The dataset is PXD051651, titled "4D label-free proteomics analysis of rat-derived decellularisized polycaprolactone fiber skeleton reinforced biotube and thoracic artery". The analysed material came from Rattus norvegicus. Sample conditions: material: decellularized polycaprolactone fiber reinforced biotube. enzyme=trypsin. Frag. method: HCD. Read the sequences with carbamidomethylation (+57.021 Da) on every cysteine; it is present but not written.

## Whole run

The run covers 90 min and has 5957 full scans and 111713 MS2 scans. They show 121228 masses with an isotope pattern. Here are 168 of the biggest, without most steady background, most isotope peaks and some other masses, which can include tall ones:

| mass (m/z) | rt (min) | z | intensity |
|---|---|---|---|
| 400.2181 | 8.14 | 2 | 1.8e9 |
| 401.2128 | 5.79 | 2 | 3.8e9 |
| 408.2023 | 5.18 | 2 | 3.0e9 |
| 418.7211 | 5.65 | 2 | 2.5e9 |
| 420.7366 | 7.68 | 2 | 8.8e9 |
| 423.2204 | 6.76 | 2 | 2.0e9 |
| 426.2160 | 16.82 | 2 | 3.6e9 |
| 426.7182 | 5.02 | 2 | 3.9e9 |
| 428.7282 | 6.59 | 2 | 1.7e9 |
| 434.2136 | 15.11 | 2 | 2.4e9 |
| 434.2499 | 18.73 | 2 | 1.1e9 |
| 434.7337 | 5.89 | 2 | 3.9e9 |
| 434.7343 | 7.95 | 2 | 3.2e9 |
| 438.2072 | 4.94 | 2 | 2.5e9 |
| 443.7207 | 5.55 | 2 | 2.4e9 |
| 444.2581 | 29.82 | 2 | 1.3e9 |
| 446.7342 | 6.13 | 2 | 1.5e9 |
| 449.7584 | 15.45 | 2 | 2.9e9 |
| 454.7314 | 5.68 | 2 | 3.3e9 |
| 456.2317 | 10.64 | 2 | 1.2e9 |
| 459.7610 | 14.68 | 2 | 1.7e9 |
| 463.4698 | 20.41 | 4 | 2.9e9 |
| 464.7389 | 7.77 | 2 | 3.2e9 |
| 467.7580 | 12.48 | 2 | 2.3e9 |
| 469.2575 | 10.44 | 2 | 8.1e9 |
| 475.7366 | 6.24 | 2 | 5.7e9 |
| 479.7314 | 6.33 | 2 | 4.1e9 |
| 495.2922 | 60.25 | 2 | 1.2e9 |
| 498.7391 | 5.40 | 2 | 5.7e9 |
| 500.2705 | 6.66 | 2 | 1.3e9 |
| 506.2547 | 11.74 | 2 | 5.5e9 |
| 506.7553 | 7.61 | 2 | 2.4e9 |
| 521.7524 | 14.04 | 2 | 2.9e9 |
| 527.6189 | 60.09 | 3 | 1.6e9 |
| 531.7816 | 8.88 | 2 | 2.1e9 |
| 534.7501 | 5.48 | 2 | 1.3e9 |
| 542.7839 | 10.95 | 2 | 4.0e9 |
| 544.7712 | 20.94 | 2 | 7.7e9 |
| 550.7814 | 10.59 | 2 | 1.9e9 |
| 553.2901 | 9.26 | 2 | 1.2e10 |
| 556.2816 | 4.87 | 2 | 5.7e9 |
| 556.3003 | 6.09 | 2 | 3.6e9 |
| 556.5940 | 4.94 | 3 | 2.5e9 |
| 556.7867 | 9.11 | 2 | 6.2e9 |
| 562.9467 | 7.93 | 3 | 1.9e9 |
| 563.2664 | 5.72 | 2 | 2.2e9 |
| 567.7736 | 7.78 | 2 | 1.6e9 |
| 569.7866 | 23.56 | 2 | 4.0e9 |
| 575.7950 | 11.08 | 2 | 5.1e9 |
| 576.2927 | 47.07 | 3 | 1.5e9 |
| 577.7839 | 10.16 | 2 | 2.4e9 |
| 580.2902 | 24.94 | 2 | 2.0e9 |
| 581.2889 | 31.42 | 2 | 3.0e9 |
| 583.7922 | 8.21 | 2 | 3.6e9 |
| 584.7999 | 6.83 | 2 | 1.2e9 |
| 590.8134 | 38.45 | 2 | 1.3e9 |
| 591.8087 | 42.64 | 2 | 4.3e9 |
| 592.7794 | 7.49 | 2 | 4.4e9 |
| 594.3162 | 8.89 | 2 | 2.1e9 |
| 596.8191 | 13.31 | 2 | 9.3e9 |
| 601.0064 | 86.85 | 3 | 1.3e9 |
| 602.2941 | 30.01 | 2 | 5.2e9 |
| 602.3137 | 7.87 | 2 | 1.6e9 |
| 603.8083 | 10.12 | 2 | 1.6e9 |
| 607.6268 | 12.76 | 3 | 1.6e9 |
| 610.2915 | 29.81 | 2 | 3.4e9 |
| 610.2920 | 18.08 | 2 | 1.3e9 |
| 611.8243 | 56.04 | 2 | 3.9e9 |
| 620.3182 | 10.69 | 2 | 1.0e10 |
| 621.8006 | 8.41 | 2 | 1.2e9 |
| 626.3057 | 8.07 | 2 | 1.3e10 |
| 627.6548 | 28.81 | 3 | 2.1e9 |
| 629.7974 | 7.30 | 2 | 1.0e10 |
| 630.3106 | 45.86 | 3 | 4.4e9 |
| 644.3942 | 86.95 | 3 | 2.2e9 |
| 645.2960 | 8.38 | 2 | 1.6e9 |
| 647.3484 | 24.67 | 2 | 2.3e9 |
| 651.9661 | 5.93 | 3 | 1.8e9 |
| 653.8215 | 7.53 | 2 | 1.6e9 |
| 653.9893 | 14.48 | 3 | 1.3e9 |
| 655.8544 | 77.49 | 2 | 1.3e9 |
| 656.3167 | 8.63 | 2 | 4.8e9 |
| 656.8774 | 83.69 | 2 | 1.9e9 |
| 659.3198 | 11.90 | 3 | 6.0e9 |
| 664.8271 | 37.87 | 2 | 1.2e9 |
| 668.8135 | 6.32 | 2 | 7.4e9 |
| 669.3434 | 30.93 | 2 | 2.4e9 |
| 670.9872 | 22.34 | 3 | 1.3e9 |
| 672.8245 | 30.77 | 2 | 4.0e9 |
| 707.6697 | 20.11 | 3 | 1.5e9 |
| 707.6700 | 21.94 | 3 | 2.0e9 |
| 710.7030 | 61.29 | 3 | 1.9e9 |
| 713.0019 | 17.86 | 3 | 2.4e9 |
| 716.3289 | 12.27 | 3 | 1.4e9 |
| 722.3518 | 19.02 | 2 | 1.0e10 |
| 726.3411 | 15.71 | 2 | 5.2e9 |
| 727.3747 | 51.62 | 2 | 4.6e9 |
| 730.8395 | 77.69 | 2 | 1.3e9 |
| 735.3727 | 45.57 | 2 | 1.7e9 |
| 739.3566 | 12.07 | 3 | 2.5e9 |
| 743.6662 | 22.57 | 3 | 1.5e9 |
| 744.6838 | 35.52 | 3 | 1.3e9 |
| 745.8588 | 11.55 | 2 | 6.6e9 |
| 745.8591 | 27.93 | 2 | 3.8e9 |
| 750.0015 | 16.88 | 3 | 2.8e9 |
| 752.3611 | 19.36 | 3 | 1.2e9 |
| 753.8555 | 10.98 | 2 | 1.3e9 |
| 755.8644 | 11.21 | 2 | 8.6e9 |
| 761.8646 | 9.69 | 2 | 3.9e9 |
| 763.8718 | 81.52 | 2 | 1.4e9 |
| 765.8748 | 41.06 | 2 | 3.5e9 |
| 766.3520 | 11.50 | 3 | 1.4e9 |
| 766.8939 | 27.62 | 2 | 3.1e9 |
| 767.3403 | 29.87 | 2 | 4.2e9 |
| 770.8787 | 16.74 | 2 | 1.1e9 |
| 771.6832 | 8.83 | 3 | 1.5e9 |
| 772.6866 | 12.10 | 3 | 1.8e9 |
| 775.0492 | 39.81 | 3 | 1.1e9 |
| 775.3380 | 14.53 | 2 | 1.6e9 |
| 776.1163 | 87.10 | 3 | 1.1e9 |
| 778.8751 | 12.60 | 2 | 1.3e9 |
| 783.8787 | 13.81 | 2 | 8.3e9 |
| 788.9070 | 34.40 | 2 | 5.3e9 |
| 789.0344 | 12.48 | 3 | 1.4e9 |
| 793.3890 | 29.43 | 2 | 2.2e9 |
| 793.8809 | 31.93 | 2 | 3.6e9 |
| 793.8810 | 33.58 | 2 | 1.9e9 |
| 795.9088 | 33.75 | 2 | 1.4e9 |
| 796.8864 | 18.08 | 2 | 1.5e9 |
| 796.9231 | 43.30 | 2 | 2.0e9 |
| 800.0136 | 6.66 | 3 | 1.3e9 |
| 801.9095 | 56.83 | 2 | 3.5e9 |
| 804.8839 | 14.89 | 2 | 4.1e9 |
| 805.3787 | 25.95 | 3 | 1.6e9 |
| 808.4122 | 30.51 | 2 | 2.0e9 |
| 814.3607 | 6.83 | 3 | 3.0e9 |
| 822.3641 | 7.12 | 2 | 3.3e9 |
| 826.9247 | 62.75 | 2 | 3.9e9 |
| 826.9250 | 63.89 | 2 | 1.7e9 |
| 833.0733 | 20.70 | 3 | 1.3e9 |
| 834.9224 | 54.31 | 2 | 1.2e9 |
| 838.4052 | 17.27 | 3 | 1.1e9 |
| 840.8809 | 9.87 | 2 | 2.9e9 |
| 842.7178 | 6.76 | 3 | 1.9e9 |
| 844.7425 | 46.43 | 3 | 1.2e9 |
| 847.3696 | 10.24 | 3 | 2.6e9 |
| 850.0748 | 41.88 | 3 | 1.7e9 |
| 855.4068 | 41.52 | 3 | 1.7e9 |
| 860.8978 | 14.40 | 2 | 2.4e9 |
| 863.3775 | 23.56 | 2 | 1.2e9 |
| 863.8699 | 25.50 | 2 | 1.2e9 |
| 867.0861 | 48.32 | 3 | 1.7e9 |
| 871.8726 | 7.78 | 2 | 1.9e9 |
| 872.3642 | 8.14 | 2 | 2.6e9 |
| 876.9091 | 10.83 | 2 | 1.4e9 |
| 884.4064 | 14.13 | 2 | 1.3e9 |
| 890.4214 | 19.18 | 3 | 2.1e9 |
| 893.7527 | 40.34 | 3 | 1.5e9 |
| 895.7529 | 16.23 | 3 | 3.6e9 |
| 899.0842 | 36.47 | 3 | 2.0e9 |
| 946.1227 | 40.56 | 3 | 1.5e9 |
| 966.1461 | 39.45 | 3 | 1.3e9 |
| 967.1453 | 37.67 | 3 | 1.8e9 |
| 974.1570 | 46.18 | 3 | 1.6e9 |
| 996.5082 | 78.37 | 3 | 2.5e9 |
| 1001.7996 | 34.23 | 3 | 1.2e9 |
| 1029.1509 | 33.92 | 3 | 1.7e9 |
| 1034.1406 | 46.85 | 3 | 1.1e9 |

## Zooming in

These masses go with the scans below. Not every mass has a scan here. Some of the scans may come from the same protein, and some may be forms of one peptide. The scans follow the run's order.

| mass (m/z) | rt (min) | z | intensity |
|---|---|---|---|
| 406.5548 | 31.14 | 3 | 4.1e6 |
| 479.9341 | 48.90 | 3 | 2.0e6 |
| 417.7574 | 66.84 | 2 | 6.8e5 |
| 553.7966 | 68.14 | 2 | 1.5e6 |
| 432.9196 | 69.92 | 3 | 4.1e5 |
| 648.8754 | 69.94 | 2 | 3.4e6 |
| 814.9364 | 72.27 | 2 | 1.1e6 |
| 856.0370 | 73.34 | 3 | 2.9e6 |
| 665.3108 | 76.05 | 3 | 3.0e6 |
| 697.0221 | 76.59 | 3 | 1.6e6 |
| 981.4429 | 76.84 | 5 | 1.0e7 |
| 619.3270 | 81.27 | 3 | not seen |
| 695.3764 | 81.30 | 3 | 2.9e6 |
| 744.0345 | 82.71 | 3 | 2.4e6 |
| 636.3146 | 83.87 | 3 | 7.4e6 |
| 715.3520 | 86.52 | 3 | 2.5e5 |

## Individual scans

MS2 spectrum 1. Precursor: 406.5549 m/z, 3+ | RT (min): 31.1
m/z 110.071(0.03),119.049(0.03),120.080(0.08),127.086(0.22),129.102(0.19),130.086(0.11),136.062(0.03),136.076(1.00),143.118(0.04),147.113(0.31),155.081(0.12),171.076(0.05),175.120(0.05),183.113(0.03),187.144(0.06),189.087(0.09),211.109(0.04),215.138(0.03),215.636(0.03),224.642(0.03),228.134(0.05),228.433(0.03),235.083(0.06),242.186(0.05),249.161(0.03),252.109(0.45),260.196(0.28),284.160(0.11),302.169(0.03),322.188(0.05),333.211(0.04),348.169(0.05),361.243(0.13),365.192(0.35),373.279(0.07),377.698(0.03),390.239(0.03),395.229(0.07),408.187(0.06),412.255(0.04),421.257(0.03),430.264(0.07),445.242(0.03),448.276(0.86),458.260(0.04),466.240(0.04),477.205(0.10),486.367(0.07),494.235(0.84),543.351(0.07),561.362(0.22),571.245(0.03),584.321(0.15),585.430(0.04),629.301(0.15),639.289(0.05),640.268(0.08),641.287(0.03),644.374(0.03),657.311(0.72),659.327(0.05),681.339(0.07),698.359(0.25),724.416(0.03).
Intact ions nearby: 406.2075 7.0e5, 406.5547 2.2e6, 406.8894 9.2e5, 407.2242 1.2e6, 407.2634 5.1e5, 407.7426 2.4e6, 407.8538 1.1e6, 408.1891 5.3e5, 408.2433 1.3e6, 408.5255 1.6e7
Rank 1: NHLEYLSTLK
Chance of being right: 99%
Other candidates: none found
From: Amino acid transporter heavy chain SLC3A2 (Slc3a2, Q794F9)
Peak identities: y1 147.113, y2 260.196, y3 361.243, y4 448.276, y4²⁺ 224.642, y5 561.362, y6 724.416, b2 252.109, b3 365.192, b4 494.235, y1-H2O 129.102, y1-NH3 130.086, y2-H2O 242.186, y4-H2O 430.264, y4-H2O²⁺ 215.636, y5-H2O 543.351, b2-NH3 235.083, b3-NH3 348.169, b4-NH3 477.205, b5-H2O 639.289, b5-NH3 640.268, a4 466.240, int. ST-H2O 171.076, int. TL-CO 187.144, int. ST 189.087, int. TL 215.138, int. LST-H2O 284.160, int. LST 302.169, imm(H) 110.071, imm(Y) 136.076

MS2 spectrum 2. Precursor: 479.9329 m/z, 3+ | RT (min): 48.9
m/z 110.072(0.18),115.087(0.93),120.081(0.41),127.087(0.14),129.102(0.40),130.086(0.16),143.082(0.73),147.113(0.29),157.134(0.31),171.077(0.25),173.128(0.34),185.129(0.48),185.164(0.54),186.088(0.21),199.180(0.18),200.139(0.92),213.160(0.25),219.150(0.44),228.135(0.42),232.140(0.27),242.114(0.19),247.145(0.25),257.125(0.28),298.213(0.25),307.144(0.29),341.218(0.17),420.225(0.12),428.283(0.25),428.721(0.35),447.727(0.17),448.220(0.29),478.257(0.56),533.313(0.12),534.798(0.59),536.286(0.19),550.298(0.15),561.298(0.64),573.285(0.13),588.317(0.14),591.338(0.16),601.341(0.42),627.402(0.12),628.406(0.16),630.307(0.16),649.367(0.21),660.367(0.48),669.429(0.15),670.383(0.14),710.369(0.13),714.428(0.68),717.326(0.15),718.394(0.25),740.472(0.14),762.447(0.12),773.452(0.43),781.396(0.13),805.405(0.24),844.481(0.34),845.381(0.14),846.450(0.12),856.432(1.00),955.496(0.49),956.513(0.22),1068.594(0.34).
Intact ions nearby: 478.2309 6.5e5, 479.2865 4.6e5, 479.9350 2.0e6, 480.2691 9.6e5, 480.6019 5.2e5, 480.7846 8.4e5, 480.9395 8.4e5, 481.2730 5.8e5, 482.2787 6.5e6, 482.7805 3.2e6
Rank 1: AANILVGEHLICK
Chance of being right: 99%
Other candidates: none found
From: Tyrosine-protein kinase Fgr (Fgr, Q6P6U0)
Peak identities: y1 147.113, y2 307.144, y3 420.225, y4 533.313, y5 670.383, y7 856.432, y7²⁺ 428.721, y8 955.496, y8²⁺ 478.257, y9 1068.594, y9²⁺ 534.798, y10²⁺ 591.338, b2 143.082, b3 257.125, y1-H2O 129.102, y1-NH3 130.086, y6-H2O 781.396, a2 115.087, int. NIL 341.218, imm(H) 110.072
Probably mixed in: IALVITDGR/2 at m/z 479.29, with b2 185.129, y2 232.140, b3 298.213, y5 561.298, y6 660.367, y7 773.452

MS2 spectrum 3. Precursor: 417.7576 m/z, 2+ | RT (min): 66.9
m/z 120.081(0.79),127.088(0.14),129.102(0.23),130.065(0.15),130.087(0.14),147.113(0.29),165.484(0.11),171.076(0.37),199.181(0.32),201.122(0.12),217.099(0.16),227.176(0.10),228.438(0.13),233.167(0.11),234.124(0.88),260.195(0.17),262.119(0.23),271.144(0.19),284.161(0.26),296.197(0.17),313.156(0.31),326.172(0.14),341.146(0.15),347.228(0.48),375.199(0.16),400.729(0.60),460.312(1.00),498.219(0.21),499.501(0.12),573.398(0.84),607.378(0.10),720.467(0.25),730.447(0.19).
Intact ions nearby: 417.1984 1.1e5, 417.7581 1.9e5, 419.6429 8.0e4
Rank 1: NFLLSLK
Chance of being right: 99%
Other candidates: none found
From: Kinectin 1 (Ktn1, A0A8I6A4W2)
Peak identities: y1 147.113, y2 260.195, y3 347.228, y4 460.312, y5 573.398, y6 720.467, b2 262.119, b3 375.199, y1-H2O 129.102, y1-NH3 130.087, a2 234.124, int. LL-CO 199.181, int. LS 201.122, int. LL 227.176, imm(F) 120.081

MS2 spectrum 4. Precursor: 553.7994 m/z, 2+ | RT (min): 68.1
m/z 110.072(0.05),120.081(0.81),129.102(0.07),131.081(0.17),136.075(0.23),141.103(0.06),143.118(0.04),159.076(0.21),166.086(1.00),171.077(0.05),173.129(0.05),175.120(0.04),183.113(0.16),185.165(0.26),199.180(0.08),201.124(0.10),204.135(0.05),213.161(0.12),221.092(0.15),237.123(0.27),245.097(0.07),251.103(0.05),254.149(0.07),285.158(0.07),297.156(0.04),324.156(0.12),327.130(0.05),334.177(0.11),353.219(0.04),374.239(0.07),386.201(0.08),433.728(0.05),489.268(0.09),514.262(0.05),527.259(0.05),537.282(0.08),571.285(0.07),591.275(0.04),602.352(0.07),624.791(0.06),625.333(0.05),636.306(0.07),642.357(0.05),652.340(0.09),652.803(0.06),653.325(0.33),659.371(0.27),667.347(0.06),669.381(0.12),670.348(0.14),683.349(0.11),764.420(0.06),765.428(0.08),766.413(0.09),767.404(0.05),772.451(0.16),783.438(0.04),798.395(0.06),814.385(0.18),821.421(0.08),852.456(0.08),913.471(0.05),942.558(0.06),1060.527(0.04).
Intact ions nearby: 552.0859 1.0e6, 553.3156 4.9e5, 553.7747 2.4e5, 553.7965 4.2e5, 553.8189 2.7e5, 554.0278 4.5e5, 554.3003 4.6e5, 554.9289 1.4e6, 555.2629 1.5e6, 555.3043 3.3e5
Rank 1: LGNTQGVISAF
Chance of being right: 90%
Other candidates: none found
From: ATP synthase peripheral stalk subunit OSCP, mitochondrial (Atp5po, Q06647)
Peak identities: y1 166.086, y2 237.123, y3 324.156, b3 285.158, b4 386.201, b5 514.262, b6 571.285, b7 670.348, b8 783.438, b7-H2O 652.340, b7-NH3 653.325, b8-H2O 765.428, b8-NH3 766.413, b9-H2O 852.456, a2 143.118, a7 642.357, int. SA-CO 131.081, int. SA 159.076, int. IS-CO 173.129, int. IS-H2O 183.113, int. VI-CO 185.165, int. IS 201.124, int. VI 213.161, imm(F) 120.081

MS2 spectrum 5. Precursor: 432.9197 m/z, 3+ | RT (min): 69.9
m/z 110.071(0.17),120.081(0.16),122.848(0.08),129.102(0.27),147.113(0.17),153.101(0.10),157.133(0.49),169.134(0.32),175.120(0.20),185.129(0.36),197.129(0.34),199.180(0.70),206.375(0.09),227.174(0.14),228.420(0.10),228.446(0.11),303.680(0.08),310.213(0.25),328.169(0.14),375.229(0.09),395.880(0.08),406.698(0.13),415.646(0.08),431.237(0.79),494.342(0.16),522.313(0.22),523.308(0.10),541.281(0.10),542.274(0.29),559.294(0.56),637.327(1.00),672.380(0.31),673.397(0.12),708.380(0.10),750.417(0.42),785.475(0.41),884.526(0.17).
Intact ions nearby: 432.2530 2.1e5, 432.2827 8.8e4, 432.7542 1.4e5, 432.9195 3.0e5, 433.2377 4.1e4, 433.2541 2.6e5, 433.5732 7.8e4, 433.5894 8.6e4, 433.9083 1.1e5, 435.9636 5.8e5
Rank 1: ALMPVLLQGQAR
Chance of being right: 99%
Other candidates: none found
From: Phosphatidylserine lipase ABHD16A (Abhd16a, Q6MG55)
Peak identities: y1 175.120, y4 431.237, y5 559.294, y6 672.380, y7 785.475, y8 884.526, b2 185.129, y5-NH3 542.274, a2 157.133, int. PVL 310.213, int. MPV 328.169

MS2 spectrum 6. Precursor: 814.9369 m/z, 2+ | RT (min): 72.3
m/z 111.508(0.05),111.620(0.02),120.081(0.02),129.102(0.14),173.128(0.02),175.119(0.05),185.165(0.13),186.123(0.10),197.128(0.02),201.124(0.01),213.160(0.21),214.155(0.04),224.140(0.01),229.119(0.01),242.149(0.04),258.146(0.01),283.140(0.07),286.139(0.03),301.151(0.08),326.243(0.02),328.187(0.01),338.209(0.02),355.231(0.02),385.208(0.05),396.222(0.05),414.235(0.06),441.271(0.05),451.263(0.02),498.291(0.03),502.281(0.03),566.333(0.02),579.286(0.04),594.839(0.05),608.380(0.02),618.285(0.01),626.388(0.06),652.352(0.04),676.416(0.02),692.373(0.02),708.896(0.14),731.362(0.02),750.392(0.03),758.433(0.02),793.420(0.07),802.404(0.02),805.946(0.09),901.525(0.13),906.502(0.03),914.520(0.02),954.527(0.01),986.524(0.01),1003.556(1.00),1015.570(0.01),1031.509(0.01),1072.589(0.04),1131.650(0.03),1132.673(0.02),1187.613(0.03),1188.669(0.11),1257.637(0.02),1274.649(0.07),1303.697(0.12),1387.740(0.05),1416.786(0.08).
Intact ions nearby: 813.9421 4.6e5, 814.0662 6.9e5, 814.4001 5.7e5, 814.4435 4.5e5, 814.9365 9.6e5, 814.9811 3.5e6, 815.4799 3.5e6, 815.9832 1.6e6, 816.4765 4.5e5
Rank 1: QLLSDGNPQGAFLIR
Chance of being right: 90%
Other candidates: none found
From: Tyrosine-protein kinase Fgr (Fgr, Q6P6U0)
Peak identities: y1 175.119, y6 676.416, y8 901.525, y8²⁺ 451.263, y9 1015.570, y10 1072.589, y11 1187.613, y12 1274.649, y13 1387.740, b2 242.149, b3 355.231, y12-NH3 1257.637, b2-H2O 224.140, b3-NH3 338.209, a2 214.155, precursor-H2O²⁺ 805.946, imm(F) 120.081

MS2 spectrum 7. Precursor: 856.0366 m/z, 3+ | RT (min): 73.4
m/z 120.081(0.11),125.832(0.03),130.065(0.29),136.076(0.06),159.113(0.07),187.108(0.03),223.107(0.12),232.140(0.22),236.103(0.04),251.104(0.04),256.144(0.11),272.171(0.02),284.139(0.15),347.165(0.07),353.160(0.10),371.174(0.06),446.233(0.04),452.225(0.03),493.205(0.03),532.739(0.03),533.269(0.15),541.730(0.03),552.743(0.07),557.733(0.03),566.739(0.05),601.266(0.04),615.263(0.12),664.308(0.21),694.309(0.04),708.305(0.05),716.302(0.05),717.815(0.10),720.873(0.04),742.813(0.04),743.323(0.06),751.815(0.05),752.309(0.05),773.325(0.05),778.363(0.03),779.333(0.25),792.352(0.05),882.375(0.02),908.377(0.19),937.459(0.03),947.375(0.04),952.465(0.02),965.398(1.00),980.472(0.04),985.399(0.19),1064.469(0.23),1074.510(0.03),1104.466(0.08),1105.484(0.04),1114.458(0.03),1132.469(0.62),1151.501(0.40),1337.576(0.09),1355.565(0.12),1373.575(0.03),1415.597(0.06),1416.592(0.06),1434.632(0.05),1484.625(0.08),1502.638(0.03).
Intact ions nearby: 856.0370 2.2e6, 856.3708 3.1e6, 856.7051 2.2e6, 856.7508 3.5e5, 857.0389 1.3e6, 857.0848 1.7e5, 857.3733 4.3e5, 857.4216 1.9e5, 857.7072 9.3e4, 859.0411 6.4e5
Rank 1: SYQAEHGPDFPWSVGEDMSVDGR
Chance of being right: 99%
Other candidates: none found
From: Phosphatidylserine lipase ABHD16A (Abhd16a, Q6MG55)
Peak identities: y2 232.140, y3 347.165, y4 446.233, y5 533.269, y6 664.308, y7 779.333, y8 908.377, y9 965.398, y10 1064.469, y10²⁺ 532.739, y11 1151.501, y12 1337.576, y13 1434.632, y13²⁺ 717.815, b2 251.104, b6 716.302, b7 773.325, b9 985.399, b9²⁺ 493.205, b10 1132.469, b10²⁺ 566.739, b11²⁺ 615.263, b12 1415.597, b12²⁺ 708.305, b13 1502.638, b13²⁺ 751.815, b10-H2O 1114.458, b10-H2O²⁺ 557.733, b13-H2O 1484.625, b13-H2O²⁺ 742.813, b14-H2O²⁺ 792.352, a2 223.107, int. SV-CO 159.113, int. SV 187.108, int. PW-CO 256.144, int. PW 284.139, int. PWS-H2O 353.160, int. PWS 371.174, imm(F) 120.081, imm(Y) 136.076, b12 isotope 1416.592

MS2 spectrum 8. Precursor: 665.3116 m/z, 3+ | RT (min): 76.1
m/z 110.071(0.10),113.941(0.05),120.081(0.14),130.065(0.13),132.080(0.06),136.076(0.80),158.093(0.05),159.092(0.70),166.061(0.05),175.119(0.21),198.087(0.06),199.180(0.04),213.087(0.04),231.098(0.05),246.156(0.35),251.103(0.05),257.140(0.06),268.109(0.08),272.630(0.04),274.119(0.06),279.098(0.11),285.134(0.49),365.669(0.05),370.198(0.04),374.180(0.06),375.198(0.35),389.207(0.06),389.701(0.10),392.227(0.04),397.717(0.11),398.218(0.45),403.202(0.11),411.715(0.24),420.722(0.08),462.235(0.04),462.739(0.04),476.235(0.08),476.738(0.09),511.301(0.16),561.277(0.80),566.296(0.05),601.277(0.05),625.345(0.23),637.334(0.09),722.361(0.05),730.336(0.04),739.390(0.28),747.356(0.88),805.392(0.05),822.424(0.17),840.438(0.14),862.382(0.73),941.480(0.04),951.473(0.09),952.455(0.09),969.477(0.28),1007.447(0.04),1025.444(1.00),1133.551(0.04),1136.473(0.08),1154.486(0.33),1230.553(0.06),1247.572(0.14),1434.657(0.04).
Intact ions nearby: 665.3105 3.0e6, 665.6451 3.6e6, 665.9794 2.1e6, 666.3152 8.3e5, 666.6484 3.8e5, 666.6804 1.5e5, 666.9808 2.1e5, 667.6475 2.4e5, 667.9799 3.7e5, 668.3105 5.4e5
Rank 1: FHILNNTEYDWWEAR
Chance of being right: 99%
Other candidates: none found
From: Tyrosine-protein kinase Fgr (Fgr, Q6P6U0)
Peak identities: y1 175.119, y2 246.156, y3 375.198, y4 561.277, y5 747.356, y5²⁺ 374.180, y6 862.382, y7 1025.444, y8 1154.486, b2 285.134, b3 398.218, b4 511.301, b5 625.345, b6 739.390, b6²⁺ 370.198, b7 840.438, b7²⁺ 420.722, b8 969.477, b10 1247.572, y1-NH3 158.093, y4-NH3²⁺ 272.630, y5-NH3 730.336, y5-NH3²⁺ 365.669, y8-H2O 1136.473, b6-NH3 722.361, b7-H2O 822.424, b7-H2O²⁺ 411.715, b8-H2O 951.473, b8-NH3 952.455, b8-H2O²⁺ 476.235, a2 257.140, a8 941.480, int. TE-H2O 213.087, int. TE 231.098, int. YD-CO 251.103, int. YD 279.098, imm(H) 110.071, imm(F) 120.081, imm(Y) 136.076, imm(W) 159.092, b8-H2O²⁺ isotope 476.738

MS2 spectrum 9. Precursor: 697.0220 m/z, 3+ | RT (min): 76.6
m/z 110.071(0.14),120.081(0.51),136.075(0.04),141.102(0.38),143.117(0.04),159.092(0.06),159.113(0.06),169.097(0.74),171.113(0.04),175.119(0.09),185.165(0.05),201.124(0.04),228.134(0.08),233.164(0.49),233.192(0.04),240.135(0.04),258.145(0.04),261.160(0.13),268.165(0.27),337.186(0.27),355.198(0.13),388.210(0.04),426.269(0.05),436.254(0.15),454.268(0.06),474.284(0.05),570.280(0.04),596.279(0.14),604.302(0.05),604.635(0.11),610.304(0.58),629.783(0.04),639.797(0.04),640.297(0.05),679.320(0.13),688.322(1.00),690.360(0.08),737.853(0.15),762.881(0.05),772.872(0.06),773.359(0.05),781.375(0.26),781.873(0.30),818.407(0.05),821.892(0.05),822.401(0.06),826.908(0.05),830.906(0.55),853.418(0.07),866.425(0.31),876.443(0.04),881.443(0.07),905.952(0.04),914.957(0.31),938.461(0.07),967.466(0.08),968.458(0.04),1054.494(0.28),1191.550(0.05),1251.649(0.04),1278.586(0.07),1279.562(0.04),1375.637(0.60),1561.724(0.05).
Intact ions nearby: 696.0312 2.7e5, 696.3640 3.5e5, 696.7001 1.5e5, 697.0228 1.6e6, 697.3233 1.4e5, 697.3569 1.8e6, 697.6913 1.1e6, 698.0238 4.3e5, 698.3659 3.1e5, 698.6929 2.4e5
Rank 1: LFPAVSVPSHSNYSEWLR
Chance of being right: 99%
Other candidates: none found
From: Kinectin 1 (Ktn1, A0A8I6A4W2)
Peak identities: y1 175.119, y3 474.284, y5 690.360, y6 853.418, y7 967.466, y8 1054.494, y9 1191.550, y9²⁺ 596.279, y10 1278.586, y10²⁺ 639.797, y11 1375.637, y11²⁺ 688.322, y12²⁺ 737.853, y13 1561.724, y13²⁺ 781.375, y14²⁺ 830.906, y15²⁺ 866.425, y16²⁺ 914.957, b2 261.160, y11-H2O²⁺ 679.320, y13-NH3²⁺ 772.872, y14-H2O²⁺ 821.892, y14-NH3²⁺ 822.401, y16-H2O²⁺ 905.952, b12-NH3²⁺ 610.304, a2 233.164, int. PA-CO 141.102, int. AV-CO 143.117, int. PA 169.097, int. AV 171.113, int. AVS-H2O 240.135, int. AVS 258.145, int. PAV 268.165, int. PAVS 355.198, int. PAVSV 454.268, imm(H) 110.071, imm(F) 120.081, imm(Y) 136.075, imm(W) 159.092, y10²⁺ isotope 640.297, y13²⁺ isotope 781.873

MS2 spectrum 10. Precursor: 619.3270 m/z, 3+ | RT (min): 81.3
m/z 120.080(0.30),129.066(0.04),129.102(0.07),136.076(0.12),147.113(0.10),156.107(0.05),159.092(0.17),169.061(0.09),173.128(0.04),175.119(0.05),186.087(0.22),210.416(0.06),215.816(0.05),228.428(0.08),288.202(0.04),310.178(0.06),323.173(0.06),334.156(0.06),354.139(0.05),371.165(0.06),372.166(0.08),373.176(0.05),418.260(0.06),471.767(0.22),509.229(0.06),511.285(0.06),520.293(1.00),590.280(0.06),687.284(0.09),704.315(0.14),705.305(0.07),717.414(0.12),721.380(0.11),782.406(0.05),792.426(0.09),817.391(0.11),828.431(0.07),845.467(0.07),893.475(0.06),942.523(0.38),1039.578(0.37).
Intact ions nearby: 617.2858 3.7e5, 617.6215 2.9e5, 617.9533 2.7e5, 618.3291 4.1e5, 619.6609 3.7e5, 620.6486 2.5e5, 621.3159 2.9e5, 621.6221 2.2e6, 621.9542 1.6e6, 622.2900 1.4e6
Rank 1: GQNAWFLPPQADIVATK
Chance of being right: 99%
Other candidates: none found
From: Amino acid transporter heavy chain SLC3A2 (Slc3a2, Q794F9)
Peak identities: y1 147.113, y4 418.260, y7 717.414, y8 845.467, y9 942.523, y9²⁺ 471.767, y10 1039.578, y10²⁺ 520.293, b2 186.087, b4 371.165, b6 704.315, b7 817.391, y1-H2O 129.102, y8-NH3 828.431, y10-H2O²⁺ 511.285, b2-NH3 169.061, b4-NH3 354.139, b6-NH3 687.284, int. PPQ 323.173, int. WF 334.156, int. NAW 372.166, imm(F) 120.080, imm(W) 159.092

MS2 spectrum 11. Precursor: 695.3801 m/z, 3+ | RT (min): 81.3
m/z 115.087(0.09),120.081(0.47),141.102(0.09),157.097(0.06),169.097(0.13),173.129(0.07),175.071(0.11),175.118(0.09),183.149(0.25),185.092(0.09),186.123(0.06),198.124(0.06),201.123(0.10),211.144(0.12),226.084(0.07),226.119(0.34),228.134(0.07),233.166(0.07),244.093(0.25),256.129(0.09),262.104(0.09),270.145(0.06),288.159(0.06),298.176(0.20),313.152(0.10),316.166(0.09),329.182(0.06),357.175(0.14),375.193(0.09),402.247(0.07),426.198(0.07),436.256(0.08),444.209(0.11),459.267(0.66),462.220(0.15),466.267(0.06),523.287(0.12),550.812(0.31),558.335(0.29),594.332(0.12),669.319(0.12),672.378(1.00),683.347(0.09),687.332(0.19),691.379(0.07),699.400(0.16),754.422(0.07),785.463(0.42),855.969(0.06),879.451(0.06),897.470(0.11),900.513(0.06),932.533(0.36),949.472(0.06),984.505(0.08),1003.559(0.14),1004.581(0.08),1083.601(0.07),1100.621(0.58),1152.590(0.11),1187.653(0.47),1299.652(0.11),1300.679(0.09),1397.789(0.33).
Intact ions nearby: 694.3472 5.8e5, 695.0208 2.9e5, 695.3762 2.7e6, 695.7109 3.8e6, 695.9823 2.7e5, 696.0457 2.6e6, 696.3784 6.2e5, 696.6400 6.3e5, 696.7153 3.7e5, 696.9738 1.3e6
Rank 1: SSSISPQPISPAFLNVGNIR
Chance of being right: 90%
Other candidates: none found
From: Tyrosine-protein kinase Fgr (Fgr, Q6P6U0)
Peak identities: y1 175.118, y3 402.247, y4 459.267, y5 558.335, y6 672.378, y7 785.463, y8 932.533, y10 1100.621, y10²⁺ 550.812, y11 1187.653, y11²⁺ 594.332, y13 1397.789, y13²⁺ 699.400, b2 175.071, b3 262.104, b5 462.220, b7 687.332, b9 897.470, b10 984.505, b12 1152.590, b13 1299.652, y10-NH3 1083.601, y14-H2O²⁺ 754.422, b3-H2O 244.093, b4-H2O 357.175, b5-H2O 444.209, b7-H2O 669.319, b9-H2O 879.451, int. PA-CO 141.102, int. VG 157.097, int. PA 169.097, int. SI-CO 173.129, int. PI-CO 183.149, int. SP 185.092, int. PQ-CO 198.124, int. SI 201.123, int. PI 211.144, int. PQ 226.119, int. LN 228.134, int. SPA 256.129, int. ISP 298.176, int. SPQ 313.152, int. PAF 316.166, int. PQPI 436.256, int. PISPA 466.267, int. PQPIS 523.287, imm(F) 120.081

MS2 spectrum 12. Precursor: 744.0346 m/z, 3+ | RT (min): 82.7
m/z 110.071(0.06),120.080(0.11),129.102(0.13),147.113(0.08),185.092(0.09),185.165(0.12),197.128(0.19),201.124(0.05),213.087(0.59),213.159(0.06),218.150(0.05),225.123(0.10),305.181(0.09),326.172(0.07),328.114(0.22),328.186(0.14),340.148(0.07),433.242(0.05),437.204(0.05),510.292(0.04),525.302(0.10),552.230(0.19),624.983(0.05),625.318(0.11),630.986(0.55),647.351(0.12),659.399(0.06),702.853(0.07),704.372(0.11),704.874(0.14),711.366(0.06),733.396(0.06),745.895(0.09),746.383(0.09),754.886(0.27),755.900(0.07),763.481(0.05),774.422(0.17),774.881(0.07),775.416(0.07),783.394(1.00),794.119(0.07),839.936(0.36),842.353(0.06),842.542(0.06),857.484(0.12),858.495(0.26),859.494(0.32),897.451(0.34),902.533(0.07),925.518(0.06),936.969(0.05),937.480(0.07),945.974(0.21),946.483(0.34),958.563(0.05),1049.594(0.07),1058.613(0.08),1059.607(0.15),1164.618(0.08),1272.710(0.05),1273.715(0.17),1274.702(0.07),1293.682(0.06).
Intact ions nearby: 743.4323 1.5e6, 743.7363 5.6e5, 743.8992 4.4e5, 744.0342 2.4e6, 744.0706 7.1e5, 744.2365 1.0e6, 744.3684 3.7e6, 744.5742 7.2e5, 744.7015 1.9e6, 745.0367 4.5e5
Rank 1: (pyro)-QIDPDLGSQEDFKDLLQSAK
Chance of being right: 99%
Other candidates: none found
From: Amino acid transporter heavy chain SLC3A2 (Slc3a2, Q794F9)
Peak identities: y1 147.113, y2 218.150, y3 305.181, y4 433.242, y6 659.399, y8 902.533, y9 1049.594, y9²⁺ 525.302, y10 1164.618, y11 1293.682, y12²⁺ 711.366, y13²⁺ 754.886, y14²⁺ 783.394, y15²⁺ 839.936, y16²⁺ 897.451, y17²⁺ 945.974, y17³⁺ 630.986, b2 225.123, b3 340.148, b4 437.204, b5 552.230, y1-H2O 129.102, y2-NH3 201.124, y12-NH3²⁺ 702.853, y14-NH3²⁺ 774.881, y17-H2O²⁺ 936.969, a2 197.128, int. DP-CO 185.092, int. DP 213.087, int. IDP 326.172, int. DPD 328.114, imm(F) 120.080, y17²⁺ isotope 946.483

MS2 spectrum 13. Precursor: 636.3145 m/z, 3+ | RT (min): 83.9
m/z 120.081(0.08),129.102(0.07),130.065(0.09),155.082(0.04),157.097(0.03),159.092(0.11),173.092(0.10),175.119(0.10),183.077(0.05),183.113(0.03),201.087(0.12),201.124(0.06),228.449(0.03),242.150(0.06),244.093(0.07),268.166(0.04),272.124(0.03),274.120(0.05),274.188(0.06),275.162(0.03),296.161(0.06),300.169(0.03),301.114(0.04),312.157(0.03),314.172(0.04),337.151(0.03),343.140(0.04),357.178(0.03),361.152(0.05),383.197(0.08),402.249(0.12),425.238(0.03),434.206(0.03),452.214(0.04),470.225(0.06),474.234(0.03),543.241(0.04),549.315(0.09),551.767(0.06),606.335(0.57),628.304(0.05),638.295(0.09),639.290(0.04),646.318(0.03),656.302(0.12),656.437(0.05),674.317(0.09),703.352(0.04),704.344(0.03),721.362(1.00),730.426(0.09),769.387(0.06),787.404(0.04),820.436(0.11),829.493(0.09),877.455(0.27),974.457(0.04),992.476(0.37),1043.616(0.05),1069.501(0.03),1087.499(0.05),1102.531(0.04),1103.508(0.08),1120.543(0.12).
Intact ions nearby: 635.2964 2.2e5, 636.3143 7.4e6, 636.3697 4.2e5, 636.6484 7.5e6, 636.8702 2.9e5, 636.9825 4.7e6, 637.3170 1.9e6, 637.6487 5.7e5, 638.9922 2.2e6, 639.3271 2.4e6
Rank 1: EALSSWLQDGVDGFQVR
Chance of being right: 99%
Other candidates: none found
From: Amino acid transporter heavy chain SLC3A2 (Slc3a2, Q794F9)
Peak identities: y1 175.119, y2 274.188, y3 402.249, y4 549.315, y4²⁺ 275.162, y5 606.335, y6 721.362, y7 820.436, y8 877.455, y9 992.476, y10 1120.543, b2 201.087, b3 314.172, b6 674.317, b7 787.404, b10 1087.499, y6-H2O 703.352, y6-NH3 704.344, y9-H2O 974.457, y10-H2O 1102.531, y10-NH3 1103.508, y10-H2O²⁺ 551.767, b2-H2O 183.077, b3-H2O 296.161, b4-H2O 383.197, b5-H2O 470.225, b6-H2O 656.302, b7-H2O 769.387, b10-H2O 1069.501, a2 173.092, a6 646.318, int. GV-CO 129.102, int. GV 157.097, int. LS-H2O 183.113, int. LS 201.124, int. LQ 242.150, int. QD 244.093, int. DGV 272.124, int. SW 274.120, int. WL 300.169, int. QDG 301.114, int. SSW-H2O 343.140, int. LQD 357.178, int. SSW 361.152, int. LSSW 474.234, imm(F) 120.081, imm(W) 159.092

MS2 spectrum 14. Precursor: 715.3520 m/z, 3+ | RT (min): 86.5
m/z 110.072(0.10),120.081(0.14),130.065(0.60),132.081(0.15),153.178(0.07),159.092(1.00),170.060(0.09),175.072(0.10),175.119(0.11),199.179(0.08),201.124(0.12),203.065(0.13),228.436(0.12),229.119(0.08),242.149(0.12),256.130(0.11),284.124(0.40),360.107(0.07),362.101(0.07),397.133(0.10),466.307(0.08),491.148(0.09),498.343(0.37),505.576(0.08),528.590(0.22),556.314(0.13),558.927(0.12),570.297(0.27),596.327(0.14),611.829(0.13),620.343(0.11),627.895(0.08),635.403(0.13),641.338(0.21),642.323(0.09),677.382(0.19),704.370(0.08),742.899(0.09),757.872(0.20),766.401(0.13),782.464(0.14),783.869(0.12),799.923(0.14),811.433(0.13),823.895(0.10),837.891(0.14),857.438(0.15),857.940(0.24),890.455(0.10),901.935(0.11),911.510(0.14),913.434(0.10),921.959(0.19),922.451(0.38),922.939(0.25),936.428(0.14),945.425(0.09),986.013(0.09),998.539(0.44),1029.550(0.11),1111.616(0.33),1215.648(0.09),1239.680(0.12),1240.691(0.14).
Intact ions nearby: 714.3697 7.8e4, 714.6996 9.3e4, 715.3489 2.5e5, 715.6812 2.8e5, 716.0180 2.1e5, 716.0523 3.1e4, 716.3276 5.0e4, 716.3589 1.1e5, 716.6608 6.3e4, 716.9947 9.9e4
Rank 1: DSVEDDMLQLSEFHPLLR
Chance of being right: 99%
Other candidates: none found
From: RBR-type E3 ubiquitin transferase (Rnf31, E9PU29)
Peak identities: y1 175.119, y4 498.343, y5 635.403, y6 782.464, y7 911.510, y8 998.539, y9 1111.616, y9²⁺ 556.314, y10 1239.680, y10²⁺ 620.343, y13²⁺ 799.923, y14²⁺ 857.438, y15²⁺ 921.959, b2 203.065, y10-NH3²⁺ 611.829, y15-NH3²⁺ 913.434, b3-H2O 284.124, a2 175.072, int. DDM 362.101, imm(H) 110.072, imm(F) 120.081, y14²⁺ isotope 857.940, y10 isotope 1240.691

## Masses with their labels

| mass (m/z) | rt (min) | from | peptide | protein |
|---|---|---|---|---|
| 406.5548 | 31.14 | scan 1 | NHLEYLSTLK | Slc3a2 |
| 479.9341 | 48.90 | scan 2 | AANILVGEHLICK | Fgr |
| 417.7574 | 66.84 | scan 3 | NFLLSLK | Ktn1 |
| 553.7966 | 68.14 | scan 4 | LGNTQGVISAF | Atp5po |
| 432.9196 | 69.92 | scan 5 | ALMPVLLQGQAR | Abhd16a |
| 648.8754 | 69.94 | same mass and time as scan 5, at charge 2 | ALMPVLLQGQAR | Abhd16a |
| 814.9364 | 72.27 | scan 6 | QLLSDGNPQGAFLIR | Fgr |
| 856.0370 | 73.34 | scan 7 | SYQAEHGPDFPWSVGEDMSVDGR | Abhd16a |
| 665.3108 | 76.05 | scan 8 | FHILNNTEYDWWEAR | Fgr |
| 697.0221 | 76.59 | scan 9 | LFPAVSVPSHSNYSEWLR | Ktn1 |
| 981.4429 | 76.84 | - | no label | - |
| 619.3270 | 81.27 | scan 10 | GQNAWFLPPQADIVATK | Slc3a2 |
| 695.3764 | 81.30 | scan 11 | SSSISPQPISPAFLNVGNIR | Fgr |
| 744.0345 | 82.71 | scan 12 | (pyro)-QIDPDLGSQEDFKDLLQSAK | Slc3a2 |
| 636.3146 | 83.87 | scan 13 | EALSSWLQDGVDGFQVR | Slc3a2 |
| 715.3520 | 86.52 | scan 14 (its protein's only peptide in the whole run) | DSVEDDMLQLSEFHPLLR | Rnf31 (rests on one peptide) |

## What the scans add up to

- Scans 1, 10, 12 and 13: 4 peptides of Amino acid transporter heavy chain SLC3A2 (Slc3a2, Q794F9). These scans cover residues 139-148, 172-191, 207-223 and 226-242 of its 527 residues.
- Scans 2, 6, 8 and 11: 4 peptides of Tyrosine-protein kinase Fgr (Fgr, Q6P6U0). These scans cover residues 41-60, 92-106, 145-159 and 373-385 of its 517 residues.
- Scans 3 and 9: 2 peptides of Kinectin 1 (Ktn1, A0A8I6A4W2). These scans cover residues 288-294 and 1053-1070 of its 1325 residues.
- Scans 5 and 7: 2 peptides of Phosphatidylserine lipase ABHD16A (Abhd16a, Q6MG55). These scans cover residues 232-243 and 502-524 of its 558 residues.